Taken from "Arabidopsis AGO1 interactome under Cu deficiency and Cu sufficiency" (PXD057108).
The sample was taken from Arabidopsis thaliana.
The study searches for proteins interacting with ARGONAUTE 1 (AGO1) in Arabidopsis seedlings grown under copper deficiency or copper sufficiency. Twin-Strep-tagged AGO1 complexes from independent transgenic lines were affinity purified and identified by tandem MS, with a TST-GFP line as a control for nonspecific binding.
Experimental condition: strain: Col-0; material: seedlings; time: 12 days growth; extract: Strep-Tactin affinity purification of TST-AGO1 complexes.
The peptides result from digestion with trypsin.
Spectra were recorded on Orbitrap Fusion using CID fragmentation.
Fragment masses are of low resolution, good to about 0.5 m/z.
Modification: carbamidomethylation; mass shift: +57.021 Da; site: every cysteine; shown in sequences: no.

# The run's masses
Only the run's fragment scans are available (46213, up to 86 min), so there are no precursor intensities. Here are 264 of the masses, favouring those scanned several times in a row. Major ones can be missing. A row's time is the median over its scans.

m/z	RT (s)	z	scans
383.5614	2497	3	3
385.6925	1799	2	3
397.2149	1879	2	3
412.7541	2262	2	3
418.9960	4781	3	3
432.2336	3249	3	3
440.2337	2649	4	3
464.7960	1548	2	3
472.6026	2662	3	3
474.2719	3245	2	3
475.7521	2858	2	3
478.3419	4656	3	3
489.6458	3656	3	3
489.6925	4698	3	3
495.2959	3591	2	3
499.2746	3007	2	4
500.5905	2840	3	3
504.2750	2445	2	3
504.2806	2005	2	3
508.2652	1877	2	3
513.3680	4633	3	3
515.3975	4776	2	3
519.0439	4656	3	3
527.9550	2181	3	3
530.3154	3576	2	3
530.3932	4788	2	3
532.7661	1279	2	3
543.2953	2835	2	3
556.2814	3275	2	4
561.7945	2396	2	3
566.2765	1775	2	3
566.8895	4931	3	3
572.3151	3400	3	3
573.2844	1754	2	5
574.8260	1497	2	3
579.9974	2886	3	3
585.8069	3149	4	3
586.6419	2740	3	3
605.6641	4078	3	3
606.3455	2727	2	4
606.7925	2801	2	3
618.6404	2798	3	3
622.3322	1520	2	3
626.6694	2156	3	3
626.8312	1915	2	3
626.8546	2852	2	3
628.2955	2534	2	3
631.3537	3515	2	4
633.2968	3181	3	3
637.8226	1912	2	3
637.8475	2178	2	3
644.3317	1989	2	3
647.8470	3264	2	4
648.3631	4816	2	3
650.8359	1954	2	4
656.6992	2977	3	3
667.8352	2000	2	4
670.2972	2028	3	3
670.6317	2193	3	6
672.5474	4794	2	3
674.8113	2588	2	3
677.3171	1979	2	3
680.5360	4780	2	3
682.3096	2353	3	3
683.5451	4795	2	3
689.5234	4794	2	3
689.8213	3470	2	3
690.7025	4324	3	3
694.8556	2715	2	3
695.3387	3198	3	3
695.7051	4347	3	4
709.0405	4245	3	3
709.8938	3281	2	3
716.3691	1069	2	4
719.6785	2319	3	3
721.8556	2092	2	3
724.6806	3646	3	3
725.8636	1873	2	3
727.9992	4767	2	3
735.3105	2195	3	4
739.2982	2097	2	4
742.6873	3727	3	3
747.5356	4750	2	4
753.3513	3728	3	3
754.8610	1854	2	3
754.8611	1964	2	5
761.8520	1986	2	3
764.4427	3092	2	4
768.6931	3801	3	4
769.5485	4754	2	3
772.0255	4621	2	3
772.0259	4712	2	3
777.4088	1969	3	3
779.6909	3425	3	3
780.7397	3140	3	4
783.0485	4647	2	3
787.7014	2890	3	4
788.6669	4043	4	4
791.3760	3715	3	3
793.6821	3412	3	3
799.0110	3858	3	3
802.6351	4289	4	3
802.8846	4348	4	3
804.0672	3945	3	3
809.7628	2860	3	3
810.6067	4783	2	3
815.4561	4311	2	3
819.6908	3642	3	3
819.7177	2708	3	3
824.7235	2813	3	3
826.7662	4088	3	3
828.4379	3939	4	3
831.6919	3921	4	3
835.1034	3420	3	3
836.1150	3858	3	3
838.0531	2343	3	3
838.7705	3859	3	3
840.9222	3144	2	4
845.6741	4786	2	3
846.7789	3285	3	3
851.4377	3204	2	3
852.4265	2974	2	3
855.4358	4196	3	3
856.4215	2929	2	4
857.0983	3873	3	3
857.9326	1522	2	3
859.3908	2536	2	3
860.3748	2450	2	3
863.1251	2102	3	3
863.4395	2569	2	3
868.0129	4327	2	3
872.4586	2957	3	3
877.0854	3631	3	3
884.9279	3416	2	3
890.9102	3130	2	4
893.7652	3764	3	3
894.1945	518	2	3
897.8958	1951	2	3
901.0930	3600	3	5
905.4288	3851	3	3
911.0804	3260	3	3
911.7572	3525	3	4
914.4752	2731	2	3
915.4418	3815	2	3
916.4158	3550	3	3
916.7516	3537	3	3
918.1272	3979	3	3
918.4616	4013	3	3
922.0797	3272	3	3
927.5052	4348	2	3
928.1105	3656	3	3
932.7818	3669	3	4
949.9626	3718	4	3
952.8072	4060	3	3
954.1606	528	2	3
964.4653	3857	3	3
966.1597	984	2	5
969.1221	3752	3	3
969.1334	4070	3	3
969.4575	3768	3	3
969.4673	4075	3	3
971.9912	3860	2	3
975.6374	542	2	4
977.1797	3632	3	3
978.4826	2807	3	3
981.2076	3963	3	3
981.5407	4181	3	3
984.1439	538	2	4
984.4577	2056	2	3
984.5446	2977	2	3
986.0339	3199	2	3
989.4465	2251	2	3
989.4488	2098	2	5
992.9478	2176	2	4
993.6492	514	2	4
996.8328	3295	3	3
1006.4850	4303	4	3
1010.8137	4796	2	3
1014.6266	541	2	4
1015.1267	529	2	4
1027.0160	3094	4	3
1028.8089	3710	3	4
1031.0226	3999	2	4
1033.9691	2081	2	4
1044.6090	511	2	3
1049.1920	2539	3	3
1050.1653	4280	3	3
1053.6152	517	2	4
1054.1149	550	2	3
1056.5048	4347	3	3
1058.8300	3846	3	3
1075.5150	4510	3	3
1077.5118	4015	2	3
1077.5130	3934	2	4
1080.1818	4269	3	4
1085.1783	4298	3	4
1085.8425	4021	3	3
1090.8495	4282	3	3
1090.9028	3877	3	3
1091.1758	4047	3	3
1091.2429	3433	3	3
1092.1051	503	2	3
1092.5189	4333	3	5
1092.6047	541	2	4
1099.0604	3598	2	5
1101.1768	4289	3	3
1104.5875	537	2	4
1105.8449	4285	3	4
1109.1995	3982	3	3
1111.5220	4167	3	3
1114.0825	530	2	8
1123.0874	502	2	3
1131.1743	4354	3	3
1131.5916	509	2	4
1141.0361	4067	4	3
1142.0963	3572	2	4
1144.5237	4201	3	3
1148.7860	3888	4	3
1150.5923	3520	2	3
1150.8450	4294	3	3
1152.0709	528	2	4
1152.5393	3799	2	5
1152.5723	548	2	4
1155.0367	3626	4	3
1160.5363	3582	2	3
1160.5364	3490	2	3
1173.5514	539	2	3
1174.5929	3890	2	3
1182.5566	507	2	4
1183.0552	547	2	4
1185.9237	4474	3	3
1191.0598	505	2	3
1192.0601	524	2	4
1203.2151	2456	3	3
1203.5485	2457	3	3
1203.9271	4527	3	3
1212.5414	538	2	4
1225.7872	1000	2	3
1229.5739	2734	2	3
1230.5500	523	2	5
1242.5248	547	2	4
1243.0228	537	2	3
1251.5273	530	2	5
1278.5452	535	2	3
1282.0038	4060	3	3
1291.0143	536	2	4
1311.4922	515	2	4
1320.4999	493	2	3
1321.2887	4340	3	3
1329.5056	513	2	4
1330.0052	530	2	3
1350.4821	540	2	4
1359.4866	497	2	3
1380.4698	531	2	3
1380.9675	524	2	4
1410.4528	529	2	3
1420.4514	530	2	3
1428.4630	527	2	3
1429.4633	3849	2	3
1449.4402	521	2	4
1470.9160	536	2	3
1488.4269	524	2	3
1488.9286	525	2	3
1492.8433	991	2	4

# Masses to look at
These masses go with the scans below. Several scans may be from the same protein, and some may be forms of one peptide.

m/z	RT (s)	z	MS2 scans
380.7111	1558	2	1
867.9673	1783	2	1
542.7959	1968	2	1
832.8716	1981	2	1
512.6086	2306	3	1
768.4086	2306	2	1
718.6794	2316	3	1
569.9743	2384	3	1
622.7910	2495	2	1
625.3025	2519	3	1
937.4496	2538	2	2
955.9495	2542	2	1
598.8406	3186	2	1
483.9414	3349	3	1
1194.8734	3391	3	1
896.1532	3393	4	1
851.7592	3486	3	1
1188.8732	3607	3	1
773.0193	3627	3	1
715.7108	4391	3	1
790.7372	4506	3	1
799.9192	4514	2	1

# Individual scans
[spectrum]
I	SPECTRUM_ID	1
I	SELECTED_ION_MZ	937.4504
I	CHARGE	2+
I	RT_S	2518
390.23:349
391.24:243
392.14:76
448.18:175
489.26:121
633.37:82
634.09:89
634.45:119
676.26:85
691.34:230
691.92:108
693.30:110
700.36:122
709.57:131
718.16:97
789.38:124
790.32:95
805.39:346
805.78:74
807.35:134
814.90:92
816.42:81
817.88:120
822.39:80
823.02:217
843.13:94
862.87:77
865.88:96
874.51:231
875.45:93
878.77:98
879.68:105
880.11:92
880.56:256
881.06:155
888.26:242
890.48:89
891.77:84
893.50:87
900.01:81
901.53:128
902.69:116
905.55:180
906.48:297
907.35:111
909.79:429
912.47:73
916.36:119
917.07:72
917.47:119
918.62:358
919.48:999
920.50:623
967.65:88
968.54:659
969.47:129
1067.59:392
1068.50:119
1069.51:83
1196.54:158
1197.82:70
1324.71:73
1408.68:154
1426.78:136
Candidate: IYSADQEVYNGSVTTAR (high)
Labelled peaks:
y4	448.18
y6	634.45
y7	691.34
b7-H2O	789.38
y8	805.39
b7	807.35
y16 2+	881.06
b8	906.48
b8 isotope	907.35
y9	968.54
y9 isotope	969.47
y10	1067.59
y10 isotope	1068.50
y11	1196.54
y12	1324.71
b13-H2O	1408.68
b13	1426.78

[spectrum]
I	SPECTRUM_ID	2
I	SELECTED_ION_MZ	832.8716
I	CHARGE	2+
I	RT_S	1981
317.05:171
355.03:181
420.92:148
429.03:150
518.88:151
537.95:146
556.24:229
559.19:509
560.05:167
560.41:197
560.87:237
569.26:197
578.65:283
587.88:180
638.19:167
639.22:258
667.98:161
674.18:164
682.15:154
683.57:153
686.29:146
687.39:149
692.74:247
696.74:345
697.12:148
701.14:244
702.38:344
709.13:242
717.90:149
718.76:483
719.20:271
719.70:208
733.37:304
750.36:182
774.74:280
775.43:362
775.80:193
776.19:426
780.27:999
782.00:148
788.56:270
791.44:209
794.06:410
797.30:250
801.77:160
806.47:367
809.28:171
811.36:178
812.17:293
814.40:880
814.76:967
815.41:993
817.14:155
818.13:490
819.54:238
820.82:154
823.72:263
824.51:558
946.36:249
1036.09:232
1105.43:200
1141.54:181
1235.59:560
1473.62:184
Candidate: MQGLSSGGGAGSDPATDR isolated at M+1 (low)
Labelled peaks:
b3	317.05
y5	559.19
y5 isotope	560.05
y6	674.18
b8-NH3	701.14
b9	775.43
y8	818.13
y10	946.36
b13	1105.43

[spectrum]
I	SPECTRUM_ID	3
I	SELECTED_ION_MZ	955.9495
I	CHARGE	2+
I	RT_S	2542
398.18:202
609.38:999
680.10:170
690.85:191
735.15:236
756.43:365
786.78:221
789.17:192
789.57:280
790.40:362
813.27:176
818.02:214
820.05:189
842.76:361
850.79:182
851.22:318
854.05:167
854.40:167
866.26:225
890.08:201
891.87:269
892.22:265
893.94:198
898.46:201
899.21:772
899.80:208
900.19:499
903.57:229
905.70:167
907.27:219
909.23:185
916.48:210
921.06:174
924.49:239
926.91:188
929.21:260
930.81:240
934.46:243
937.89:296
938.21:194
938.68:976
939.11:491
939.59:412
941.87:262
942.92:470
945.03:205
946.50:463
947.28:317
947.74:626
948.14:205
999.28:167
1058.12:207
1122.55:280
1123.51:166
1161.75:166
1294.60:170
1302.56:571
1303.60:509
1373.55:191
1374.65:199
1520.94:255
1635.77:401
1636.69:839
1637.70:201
Candidate: LPSYRGDNINGDAFDEK (high)
Labelled peaks:
y5	609.38
b7	789.57
y15 2+	851.22
b8	903.57
parent-H2O 2+	946.50
y10	1122.55
y10 isotope	1123.51
y12	1294.60
b12	1302.56
b12 isotope	1303.60
b13	1373.55
b13 isotope	1374.65
b14	1520.94
b15	1635.77

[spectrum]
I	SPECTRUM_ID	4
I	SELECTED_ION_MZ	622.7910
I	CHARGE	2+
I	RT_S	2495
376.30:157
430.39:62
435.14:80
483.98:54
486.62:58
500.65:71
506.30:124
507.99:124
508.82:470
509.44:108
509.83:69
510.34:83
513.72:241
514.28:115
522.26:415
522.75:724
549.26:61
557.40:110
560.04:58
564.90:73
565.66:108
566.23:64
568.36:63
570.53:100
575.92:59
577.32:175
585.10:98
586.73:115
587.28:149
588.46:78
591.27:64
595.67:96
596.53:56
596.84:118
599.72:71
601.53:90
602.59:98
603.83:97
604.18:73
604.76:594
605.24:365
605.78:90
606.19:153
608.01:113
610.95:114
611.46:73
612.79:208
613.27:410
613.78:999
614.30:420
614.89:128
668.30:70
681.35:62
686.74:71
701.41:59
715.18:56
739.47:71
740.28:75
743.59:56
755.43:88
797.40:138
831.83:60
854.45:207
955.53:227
Candidate: AFATGGYAAMQ[Deamidated]R (fairly high)
Labelled peaks:
b5-H2O	430.39
y3	435.14
y4	506.30
y5	577.32
parent-H2O 2+	613.78
b7	668.30
b8	739.47
y7	797.40
y8	854.45
y9	955.53

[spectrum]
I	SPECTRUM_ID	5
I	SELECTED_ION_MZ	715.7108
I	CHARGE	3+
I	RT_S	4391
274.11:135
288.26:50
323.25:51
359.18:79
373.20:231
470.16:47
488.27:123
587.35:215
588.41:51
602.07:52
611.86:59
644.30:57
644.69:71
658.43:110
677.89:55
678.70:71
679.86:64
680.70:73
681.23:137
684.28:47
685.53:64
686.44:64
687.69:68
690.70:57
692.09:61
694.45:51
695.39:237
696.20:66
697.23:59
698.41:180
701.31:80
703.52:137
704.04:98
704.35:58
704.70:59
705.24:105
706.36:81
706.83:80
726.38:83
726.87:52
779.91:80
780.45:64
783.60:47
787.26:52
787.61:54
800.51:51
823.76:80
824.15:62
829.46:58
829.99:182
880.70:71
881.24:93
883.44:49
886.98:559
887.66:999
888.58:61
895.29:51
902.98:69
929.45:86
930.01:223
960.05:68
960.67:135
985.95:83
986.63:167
Candidate: SWVPPQPPPVAMAEAVEAIR (high)
Labelled peaks:
b2	274.11
y2	288.26
y3	359.18
b3	373.20
b4	470.16
y4	488.27
y5	587.35
y5 isotope	588.41
b12 2+	644.30
y6	658.43
b6	695.39
b6 isotope	696.20
y14 2+	726.38
b15 2+	779.91
y17 2+	886.98
b18 2+	929.45
b19 2+	985.95

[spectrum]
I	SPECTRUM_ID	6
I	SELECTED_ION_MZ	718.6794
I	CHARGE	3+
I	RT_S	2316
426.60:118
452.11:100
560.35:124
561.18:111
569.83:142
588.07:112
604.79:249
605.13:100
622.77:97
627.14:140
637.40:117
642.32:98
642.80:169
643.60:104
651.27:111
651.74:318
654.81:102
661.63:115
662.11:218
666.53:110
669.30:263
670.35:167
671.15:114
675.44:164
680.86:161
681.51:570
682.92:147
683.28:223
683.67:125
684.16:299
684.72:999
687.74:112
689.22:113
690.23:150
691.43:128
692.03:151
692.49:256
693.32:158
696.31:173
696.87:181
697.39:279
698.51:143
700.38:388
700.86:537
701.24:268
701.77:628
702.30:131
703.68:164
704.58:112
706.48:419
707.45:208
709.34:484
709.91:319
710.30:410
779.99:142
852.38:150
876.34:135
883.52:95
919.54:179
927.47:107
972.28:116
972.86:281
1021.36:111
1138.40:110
Candidate: LPSYRGDNINGDAFDEKSR (fairly high)
Labelled peaks:
y10 2+	569.83
b12 2+	651.74
y12 2+	683.28
y7	852.38
y10	1138.40

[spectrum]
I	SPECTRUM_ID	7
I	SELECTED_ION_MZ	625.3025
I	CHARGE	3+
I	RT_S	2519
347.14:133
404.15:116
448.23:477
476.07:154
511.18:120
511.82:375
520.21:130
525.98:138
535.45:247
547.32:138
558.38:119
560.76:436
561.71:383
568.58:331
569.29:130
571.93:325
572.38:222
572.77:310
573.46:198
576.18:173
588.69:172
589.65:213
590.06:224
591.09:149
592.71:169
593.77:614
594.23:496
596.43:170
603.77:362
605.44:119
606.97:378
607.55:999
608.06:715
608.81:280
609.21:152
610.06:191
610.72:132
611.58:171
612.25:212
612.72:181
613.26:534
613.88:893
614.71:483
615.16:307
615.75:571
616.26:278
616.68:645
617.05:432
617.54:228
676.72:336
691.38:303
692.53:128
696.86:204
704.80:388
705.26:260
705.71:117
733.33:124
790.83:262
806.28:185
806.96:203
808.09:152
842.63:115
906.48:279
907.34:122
Same neutral mass as scan 1, at another charge and at about the same time. Recurring here: that scan's b8, y4 and y7.
Candidate: IYSADQEVYNGSVTTAR (fairly high)
Labelled peaks:
y3	347.14
y4	448.23
b9 2+	535.45
y5	547.32
y7	691.38
y7 isotope	692.53
b8	906.48
b8 isotope	907.34

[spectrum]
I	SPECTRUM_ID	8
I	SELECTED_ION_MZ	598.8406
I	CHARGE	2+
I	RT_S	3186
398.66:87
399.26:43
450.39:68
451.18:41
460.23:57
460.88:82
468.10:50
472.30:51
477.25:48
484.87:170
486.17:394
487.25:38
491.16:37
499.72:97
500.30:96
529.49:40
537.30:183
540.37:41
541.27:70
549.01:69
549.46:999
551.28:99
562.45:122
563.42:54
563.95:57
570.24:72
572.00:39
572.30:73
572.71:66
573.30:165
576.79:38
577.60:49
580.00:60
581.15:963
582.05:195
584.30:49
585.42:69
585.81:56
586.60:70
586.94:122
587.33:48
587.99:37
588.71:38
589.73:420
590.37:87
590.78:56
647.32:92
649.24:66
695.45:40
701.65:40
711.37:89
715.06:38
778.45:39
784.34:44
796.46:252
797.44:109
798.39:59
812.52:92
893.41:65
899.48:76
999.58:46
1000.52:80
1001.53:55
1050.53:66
Candidate: VPGMNLVPIEK (high)
Labelled peaks:
y8 2+	472.30
y4	486.17
y4 isotope	487.25
y10 2+	549.46
a6	584.30
y5	585.42
parent-H2O 2+	589.73
b7	711.37
y7	812.52
y9	1000.52
y9 isotope	1001.53
b10	1050.53

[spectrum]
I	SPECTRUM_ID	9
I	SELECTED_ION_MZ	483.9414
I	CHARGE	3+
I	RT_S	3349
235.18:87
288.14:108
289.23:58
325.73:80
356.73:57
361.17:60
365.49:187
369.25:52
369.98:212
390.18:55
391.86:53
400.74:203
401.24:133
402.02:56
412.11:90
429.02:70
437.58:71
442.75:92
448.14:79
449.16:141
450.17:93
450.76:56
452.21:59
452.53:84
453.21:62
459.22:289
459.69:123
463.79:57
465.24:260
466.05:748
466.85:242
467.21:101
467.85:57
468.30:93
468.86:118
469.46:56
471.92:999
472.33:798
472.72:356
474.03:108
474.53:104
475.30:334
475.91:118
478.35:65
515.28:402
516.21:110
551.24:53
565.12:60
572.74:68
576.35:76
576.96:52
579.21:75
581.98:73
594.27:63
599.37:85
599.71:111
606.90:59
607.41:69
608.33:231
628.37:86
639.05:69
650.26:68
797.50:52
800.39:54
Candidate: AYTQSVATLNLLR (high)
Labelled peaks:
b2	235.18
y2	288.14
y6 2+	365.49
y7 2+	400.74
y3	401.24
b8 2+	412.11
b9-H2O 2+	459.22
y4	515.28
y4 isotope	516.21
b5	551.24
y11 2+	608.33
y5	628.37
b6	650.26
y7	800.39

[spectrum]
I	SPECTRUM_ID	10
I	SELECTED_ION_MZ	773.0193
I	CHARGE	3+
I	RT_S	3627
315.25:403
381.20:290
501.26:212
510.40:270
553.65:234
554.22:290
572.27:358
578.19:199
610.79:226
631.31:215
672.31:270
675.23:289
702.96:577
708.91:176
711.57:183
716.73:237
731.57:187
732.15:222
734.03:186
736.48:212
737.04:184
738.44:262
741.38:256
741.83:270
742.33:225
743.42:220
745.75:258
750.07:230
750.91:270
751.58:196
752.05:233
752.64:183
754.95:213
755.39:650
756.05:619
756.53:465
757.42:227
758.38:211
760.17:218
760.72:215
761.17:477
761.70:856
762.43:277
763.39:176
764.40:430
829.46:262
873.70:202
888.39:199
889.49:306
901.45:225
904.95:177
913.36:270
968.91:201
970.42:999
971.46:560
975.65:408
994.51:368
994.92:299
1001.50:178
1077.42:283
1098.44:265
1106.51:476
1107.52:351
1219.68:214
Candidate: LGQAAMGQAFMLQGGDCAESFK (high)
Labelled peaks:
y3	381.20
y4	510.40
b11 2+ or b6-H2O	554.22
b6	572.27
b12 2+	610.79
b14 2+	702.96
b15 2+	731.57
y13-H2O 2+	736.48
y6	741.38
y16 2+	873.70
y8	913.36
b19 2+	968.91
y9	970.42
y9 isotope	971.46
y10	1098.44
b11	1106.51
b11 isotope	1107.52
b12	1219.68

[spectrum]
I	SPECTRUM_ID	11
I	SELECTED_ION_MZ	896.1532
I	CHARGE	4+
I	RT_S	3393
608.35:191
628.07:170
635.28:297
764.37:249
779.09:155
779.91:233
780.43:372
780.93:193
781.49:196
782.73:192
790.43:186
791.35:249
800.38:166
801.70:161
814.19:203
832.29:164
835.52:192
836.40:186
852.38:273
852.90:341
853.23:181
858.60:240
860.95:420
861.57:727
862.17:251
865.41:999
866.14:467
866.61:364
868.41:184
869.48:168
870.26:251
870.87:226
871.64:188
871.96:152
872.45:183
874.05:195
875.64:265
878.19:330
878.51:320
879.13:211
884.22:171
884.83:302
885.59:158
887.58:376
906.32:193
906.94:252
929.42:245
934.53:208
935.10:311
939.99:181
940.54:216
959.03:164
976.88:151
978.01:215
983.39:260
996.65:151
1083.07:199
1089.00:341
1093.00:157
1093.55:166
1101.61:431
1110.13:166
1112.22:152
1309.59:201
Candidate: AFFDVHDQEGSFPGGVHLEM[Oxidation]TGQNVTECVGGSR isolated at M+1 (very low); alternatively AFFDVHDQEGSFPGGVHLEM[Oxidation]TGQN[Deamidated]VTECVGGSR (very low); alternatively AFFDVHDQEGSFPGGVHLEM[Oxidation]TGQ[Deamidated]NVTECVGGSR (very low)
Labelled peaks, taking the likeliest candidate:
y6	635.28
y7	764.37
b7	832.29
y8	865.41

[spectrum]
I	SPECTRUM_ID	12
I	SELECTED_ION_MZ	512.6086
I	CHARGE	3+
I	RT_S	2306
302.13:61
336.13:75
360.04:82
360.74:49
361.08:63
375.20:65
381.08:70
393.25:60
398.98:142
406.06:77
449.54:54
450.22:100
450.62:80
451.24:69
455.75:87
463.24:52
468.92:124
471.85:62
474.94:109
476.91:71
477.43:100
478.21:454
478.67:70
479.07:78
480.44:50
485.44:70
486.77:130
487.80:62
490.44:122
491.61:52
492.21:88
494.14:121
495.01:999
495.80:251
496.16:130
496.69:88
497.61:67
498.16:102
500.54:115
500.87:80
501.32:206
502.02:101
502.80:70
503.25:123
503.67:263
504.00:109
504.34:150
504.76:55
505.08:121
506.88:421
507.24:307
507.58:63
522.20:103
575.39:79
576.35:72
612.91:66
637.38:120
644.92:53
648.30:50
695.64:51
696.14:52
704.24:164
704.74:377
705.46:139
Candidate: KGLTKEEIDEAFR (fairly high)
Labelled peaks:
y3	393.25
b8 2+	450.22
parent-H2O 3+	506.88
y4	522.20
y5	637.38
y12 2+	704.74

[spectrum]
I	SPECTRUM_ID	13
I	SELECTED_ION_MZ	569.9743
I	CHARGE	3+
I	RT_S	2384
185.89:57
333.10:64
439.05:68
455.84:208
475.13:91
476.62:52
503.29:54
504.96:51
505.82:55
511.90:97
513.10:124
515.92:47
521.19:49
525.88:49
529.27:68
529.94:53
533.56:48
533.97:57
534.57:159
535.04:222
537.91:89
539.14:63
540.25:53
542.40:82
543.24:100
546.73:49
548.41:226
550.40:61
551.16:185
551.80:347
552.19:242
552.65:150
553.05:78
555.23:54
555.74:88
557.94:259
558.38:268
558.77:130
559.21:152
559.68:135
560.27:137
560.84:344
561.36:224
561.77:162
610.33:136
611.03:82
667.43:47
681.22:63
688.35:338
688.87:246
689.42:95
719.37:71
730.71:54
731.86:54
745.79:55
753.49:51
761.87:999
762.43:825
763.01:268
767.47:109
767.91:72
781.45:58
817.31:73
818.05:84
Candidate: unidentified

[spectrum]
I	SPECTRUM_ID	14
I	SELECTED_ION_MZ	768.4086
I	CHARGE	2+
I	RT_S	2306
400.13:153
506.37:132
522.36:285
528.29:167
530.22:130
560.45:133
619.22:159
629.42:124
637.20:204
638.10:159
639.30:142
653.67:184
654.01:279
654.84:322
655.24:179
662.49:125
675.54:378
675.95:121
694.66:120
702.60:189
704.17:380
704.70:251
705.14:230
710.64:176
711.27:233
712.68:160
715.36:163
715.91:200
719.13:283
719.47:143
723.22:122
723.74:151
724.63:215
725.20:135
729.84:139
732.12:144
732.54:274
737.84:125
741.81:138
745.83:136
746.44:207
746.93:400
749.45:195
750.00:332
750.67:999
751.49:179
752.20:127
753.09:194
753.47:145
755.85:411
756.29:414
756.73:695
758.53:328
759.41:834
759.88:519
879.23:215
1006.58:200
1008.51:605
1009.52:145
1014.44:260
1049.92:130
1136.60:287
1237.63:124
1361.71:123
Candidate: KGLTKEEIDEAFR (high)
Labelled peaks:
b4	400.13
y4	522.36
b5	528.29
y5	637.20
y11 2+	675.95
y6	750.67
y6 isotope	751.49
parent-H2O 2+	759.41
y8	1008.51
y8 isotope	1009.52
b9	1014.44
y9	1136.60
y10	1237.63
b12	1361.71

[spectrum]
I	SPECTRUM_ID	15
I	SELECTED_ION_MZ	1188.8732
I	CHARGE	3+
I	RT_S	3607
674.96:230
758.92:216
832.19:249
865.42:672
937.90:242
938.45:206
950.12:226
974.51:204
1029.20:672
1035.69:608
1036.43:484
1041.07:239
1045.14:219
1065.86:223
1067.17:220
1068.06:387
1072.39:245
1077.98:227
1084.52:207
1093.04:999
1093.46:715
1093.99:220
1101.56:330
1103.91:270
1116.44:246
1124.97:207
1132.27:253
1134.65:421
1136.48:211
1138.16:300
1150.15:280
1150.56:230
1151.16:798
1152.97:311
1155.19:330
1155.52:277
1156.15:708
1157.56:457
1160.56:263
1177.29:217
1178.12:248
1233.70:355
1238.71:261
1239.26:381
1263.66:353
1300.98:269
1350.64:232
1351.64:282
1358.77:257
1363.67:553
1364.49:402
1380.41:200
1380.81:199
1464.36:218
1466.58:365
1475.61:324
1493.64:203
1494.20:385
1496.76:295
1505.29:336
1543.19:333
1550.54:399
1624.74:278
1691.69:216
Candidate: AFFDVHDQEGSFPGGVHLEMTGQNVTECVGGSR (fairly high)
Labelled peaks:
y8	865.42
y17 2+	937.90
y29 3+	1029.20
b19 2+	1035.69
b9-NH3	1072.39
y21 2+	1093.04
y31 3+	1116.44
b11	1233.70
y24 2+	1238.71
y12	1263.66
b24 2+	1300.98
b25 2+	1350.64
b12	1380.81
y28 2+	1493.64
y29 2+	1543.19
y15	1624.74

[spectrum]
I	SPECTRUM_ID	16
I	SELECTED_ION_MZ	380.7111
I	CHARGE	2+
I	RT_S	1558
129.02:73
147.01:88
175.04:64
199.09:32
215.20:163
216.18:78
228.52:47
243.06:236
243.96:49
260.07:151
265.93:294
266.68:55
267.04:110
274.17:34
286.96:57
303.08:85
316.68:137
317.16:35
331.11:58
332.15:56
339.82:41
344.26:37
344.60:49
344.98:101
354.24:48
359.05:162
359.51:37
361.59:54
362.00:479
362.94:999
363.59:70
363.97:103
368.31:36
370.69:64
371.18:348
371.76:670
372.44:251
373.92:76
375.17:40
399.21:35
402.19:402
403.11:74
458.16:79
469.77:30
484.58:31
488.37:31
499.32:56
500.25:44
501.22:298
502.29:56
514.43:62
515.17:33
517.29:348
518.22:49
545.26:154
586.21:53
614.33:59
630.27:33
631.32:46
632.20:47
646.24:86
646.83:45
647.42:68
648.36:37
Candidate: AGMVVQR (high)
Labelled peaks:
b2	129.02
y1	175.04
b3	260.07
y2	303.08
y5 2+	316.68
b4	359.05
parent-H2O 2+	371.76
y3	402.19
y3 isotope	403.11
b5	458.16
y4	501.22
y4 isotope	502.29
b6	586.21
y5	632.20

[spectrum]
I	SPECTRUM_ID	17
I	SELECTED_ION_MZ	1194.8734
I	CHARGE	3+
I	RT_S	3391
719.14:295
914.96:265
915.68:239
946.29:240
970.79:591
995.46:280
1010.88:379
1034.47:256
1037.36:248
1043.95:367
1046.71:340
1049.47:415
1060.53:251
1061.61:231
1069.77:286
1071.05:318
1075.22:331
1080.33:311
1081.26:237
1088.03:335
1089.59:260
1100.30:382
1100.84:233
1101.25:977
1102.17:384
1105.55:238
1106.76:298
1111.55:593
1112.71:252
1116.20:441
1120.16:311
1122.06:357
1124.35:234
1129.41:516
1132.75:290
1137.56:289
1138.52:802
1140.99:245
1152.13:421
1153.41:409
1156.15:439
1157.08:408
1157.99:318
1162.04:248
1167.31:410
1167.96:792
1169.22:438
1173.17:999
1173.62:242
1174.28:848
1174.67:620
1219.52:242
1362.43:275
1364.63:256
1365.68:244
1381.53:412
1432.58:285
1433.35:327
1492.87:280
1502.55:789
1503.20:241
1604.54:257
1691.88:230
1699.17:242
Candidate: AFFDVHDQEGSFPGGVHLEM[Oxidation]TGQNVTECVGGSR isolated at M+2 (fairly high)
Labelled peaks:
y17 2+ or y9-H2O	946.29
b18 2+	970.79
y18 2+	995.46
y29 3+	1034.47
y10-H2O	1060.53
b9	1089.59
y21 2+	1101.25
y22 2+	1174.67
b12-H2O	1362.43
y13	1364.63
y13 isotope	1365.68
y27 2+	1432.58

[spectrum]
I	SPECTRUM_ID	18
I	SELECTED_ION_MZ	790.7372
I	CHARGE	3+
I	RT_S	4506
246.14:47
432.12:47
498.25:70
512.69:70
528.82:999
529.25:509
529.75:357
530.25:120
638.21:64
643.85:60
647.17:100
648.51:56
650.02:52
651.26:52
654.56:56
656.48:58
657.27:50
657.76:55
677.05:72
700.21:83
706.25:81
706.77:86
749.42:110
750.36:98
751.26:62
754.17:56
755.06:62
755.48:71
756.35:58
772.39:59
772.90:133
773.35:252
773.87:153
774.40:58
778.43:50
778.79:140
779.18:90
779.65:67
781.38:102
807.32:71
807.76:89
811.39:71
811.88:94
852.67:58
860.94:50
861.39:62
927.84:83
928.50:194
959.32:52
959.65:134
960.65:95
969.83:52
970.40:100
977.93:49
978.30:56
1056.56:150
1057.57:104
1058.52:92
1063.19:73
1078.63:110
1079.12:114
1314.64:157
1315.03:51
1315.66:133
Candidate: no confident match

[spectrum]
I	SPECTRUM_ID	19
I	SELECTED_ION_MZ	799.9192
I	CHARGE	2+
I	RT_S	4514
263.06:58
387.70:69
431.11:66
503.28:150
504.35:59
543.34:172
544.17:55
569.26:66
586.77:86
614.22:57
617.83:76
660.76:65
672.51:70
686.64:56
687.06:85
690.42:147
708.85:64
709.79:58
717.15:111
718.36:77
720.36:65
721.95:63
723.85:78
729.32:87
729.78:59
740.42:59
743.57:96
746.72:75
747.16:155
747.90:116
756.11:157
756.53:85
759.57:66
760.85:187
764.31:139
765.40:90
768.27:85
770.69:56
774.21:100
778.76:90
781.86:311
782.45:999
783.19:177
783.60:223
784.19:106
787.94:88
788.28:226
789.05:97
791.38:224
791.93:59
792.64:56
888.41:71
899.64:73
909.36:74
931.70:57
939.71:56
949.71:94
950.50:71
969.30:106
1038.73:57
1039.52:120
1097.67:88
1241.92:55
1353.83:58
Candidate: [Gln->pyro-Glu]-QFLMFSATFPVTVK (high)
Labelled peaks:
b4	503.28
b4 isotope	504.35
y5	543.34
y5 isotope	544.17
y6-H2O	672.51
y6	690.42
b6-NH3	720.36
b8	909.36
y9	949.71
b9-NH3	1039.52

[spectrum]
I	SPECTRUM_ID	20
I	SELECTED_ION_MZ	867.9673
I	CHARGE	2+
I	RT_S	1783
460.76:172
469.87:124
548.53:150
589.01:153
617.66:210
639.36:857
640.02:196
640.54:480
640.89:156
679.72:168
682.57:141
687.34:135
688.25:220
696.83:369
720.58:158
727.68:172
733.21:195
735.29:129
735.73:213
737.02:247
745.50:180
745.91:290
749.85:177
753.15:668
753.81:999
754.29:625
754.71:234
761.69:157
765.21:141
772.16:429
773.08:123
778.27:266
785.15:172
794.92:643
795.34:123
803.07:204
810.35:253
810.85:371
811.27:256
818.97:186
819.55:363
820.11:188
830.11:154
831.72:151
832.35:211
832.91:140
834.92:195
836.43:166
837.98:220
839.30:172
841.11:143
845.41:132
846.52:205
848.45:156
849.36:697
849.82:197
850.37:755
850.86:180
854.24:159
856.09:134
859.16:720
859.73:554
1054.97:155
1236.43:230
Candidate: VNELRPGTNGHSLNVK (fairly high)
Labelled peaks:
y13 2+	696.83
y14 2+	761.69
b15 2+	794.92
b8-H2O	849.36
parent-H2O 2+	859.16

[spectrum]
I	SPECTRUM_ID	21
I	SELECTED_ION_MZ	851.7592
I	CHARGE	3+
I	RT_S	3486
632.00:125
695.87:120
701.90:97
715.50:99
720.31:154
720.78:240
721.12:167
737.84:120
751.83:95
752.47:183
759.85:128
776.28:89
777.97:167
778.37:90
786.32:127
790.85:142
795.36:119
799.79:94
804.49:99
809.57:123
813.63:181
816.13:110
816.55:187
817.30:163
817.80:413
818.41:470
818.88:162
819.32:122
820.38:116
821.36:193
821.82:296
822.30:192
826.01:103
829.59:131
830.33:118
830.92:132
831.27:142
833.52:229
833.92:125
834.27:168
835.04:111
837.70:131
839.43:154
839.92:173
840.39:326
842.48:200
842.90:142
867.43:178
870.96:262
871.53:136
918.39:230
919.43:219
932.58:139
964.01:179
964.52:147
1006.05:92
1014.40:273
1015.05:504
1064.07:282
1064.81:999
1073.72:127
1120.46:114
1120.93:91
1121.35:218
Candidate: GAGQIVTWVSDPM[Oxidation]HGNTIMAPGGLK (medium); alternatively GAGQIVTWVSDPMHGNTIM[Oxidation]APGGLK (very low)
Same sequence; the site is what is uncertain.
Labelled peaks, taking the likeliest candidate:
y15 2+	777.97
y8	786.32
y16 2+	821.36
b16 2+	833.92
y17 2+	870.96
y18 2+	964.01
y20 2+	1064.07

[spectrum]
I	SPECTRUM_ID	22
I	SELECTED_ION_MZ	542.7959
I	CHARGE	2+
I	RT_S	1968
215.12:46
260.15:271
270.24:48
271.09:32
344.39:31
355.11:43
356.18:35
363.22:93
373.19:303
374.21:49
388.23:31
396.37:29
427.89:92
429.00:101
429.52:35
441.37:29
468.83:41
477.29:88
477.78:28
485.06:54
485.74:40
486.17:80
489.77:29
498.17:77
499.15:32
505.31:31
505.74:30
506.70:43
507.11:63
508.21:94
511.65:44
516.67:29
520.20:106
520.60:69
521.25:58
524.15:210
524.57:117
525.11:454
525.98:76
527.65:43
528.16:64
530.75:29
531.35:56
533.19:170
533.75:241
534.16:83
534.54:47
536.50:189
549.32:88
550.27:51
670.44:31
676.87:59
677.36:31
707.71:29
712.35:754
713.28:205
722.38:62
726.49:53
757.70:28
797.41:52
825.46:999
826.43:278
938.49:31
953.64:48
Candidate: MKIYSVSTR (high)
Labelled peaks:
b2	260.15
y3	363.22
b3	373.19
b3 isotope	374.21
y8 2+	477.29
y5-H2O	531.35
parent-H2O 2+	533.75
y5	549.32
y6	712.35
y6 isotope	713.28
b6	722.38
y7	825.46
y7 isotope	826.43
y8	953.64

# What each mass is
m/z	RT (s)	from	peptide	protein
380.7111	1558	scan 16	AGMVVQR	VDAC4
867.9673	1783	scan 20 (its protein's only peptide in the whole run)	VNELRPGTNGHSLNVK	F20B24.1 (Q9SGZ2) (rests on one peptide)
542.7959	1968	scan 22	MKIYSVSTR	MORF8
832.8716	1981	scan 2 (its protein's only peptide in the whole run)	MQGLSSGGGAGSDPATDR isolated at M+1 (only a guess)	T7M13.16, if the peptide is right (rests on one peptide)
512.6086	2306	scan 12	KGLTKEEIDEAFR	PEX14
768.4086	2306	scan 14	KGLTKEEIDEAFR	PEX14
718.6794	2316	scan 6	LPSYRGDNINGDAFDEKSR	DHS2
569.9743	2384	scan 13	not assigned	-
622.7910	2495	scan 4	AFATGGYAAMQ[Deamidated]R	DHS2
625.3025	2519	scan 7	IYSADQEVYNGSVTTAR	PEX14
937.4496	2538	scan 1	IYSADQEVYNGSVTTAR	PEX14
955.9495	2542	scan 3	LPSYRGDNINGDAFDEK	DHS2
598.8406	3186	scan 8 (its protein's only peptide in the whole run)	VPGMNLVPIEK	ADT6 (rests on one peptide)
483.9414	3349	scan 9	AYTQSVATLNLLR	DHS2
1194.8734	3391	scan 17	AFFDVHDQEGSFPGGVHLEM[Oxidation]TGQNVTECVGGSR isolated at M+2	DHS2
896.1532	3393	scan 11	AFFDVHDQEGSFPGGVHLEM[Oxidation]TGQNVTECVGGSR isolated at M+1 (only a guess)	DHS2, if the peptide is right
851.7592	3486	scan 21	GAGQIVTWVSDPM[Oxidation]HGNTIMAPGGLK (site uncertain)	DHS2
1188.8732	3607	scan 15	AFFDVHDQEGSFPGGVHLEMTGQNVTECVGGSR	DHS2
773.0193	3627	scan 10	LGQAAMGQAFMLQGGDCAESFK	DHS2
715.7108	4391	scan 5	SWVPPQPPPVAMAEAVEAIR	PEX14
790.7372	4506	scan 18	not assigned	-
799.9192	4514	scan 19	[Gln->pyro-Glu]-QFLMFSATFPVTVK	RH12

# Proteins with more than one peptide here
- Scans 1, 5, 7, 12 and 14: 3 peptides of Peroxisomal membrane protein PEX14 (PEX14, Q9FXT6). These scans cover residues 85-97, 276-292 and 427-446 of its 507 residues.
- Scans 3, 4, 6, 9, 10, 15, 17 and 21: 7 peptides of Phospho-2-dehydro-3-deoxyheptonate aldolase 2, chloroplastic (DHS2, Q00218). These scans cover residues 100-121, 176-194, 204-228, 387-411 and 424-456 of its 507 residues. Scan 11 may belong here too.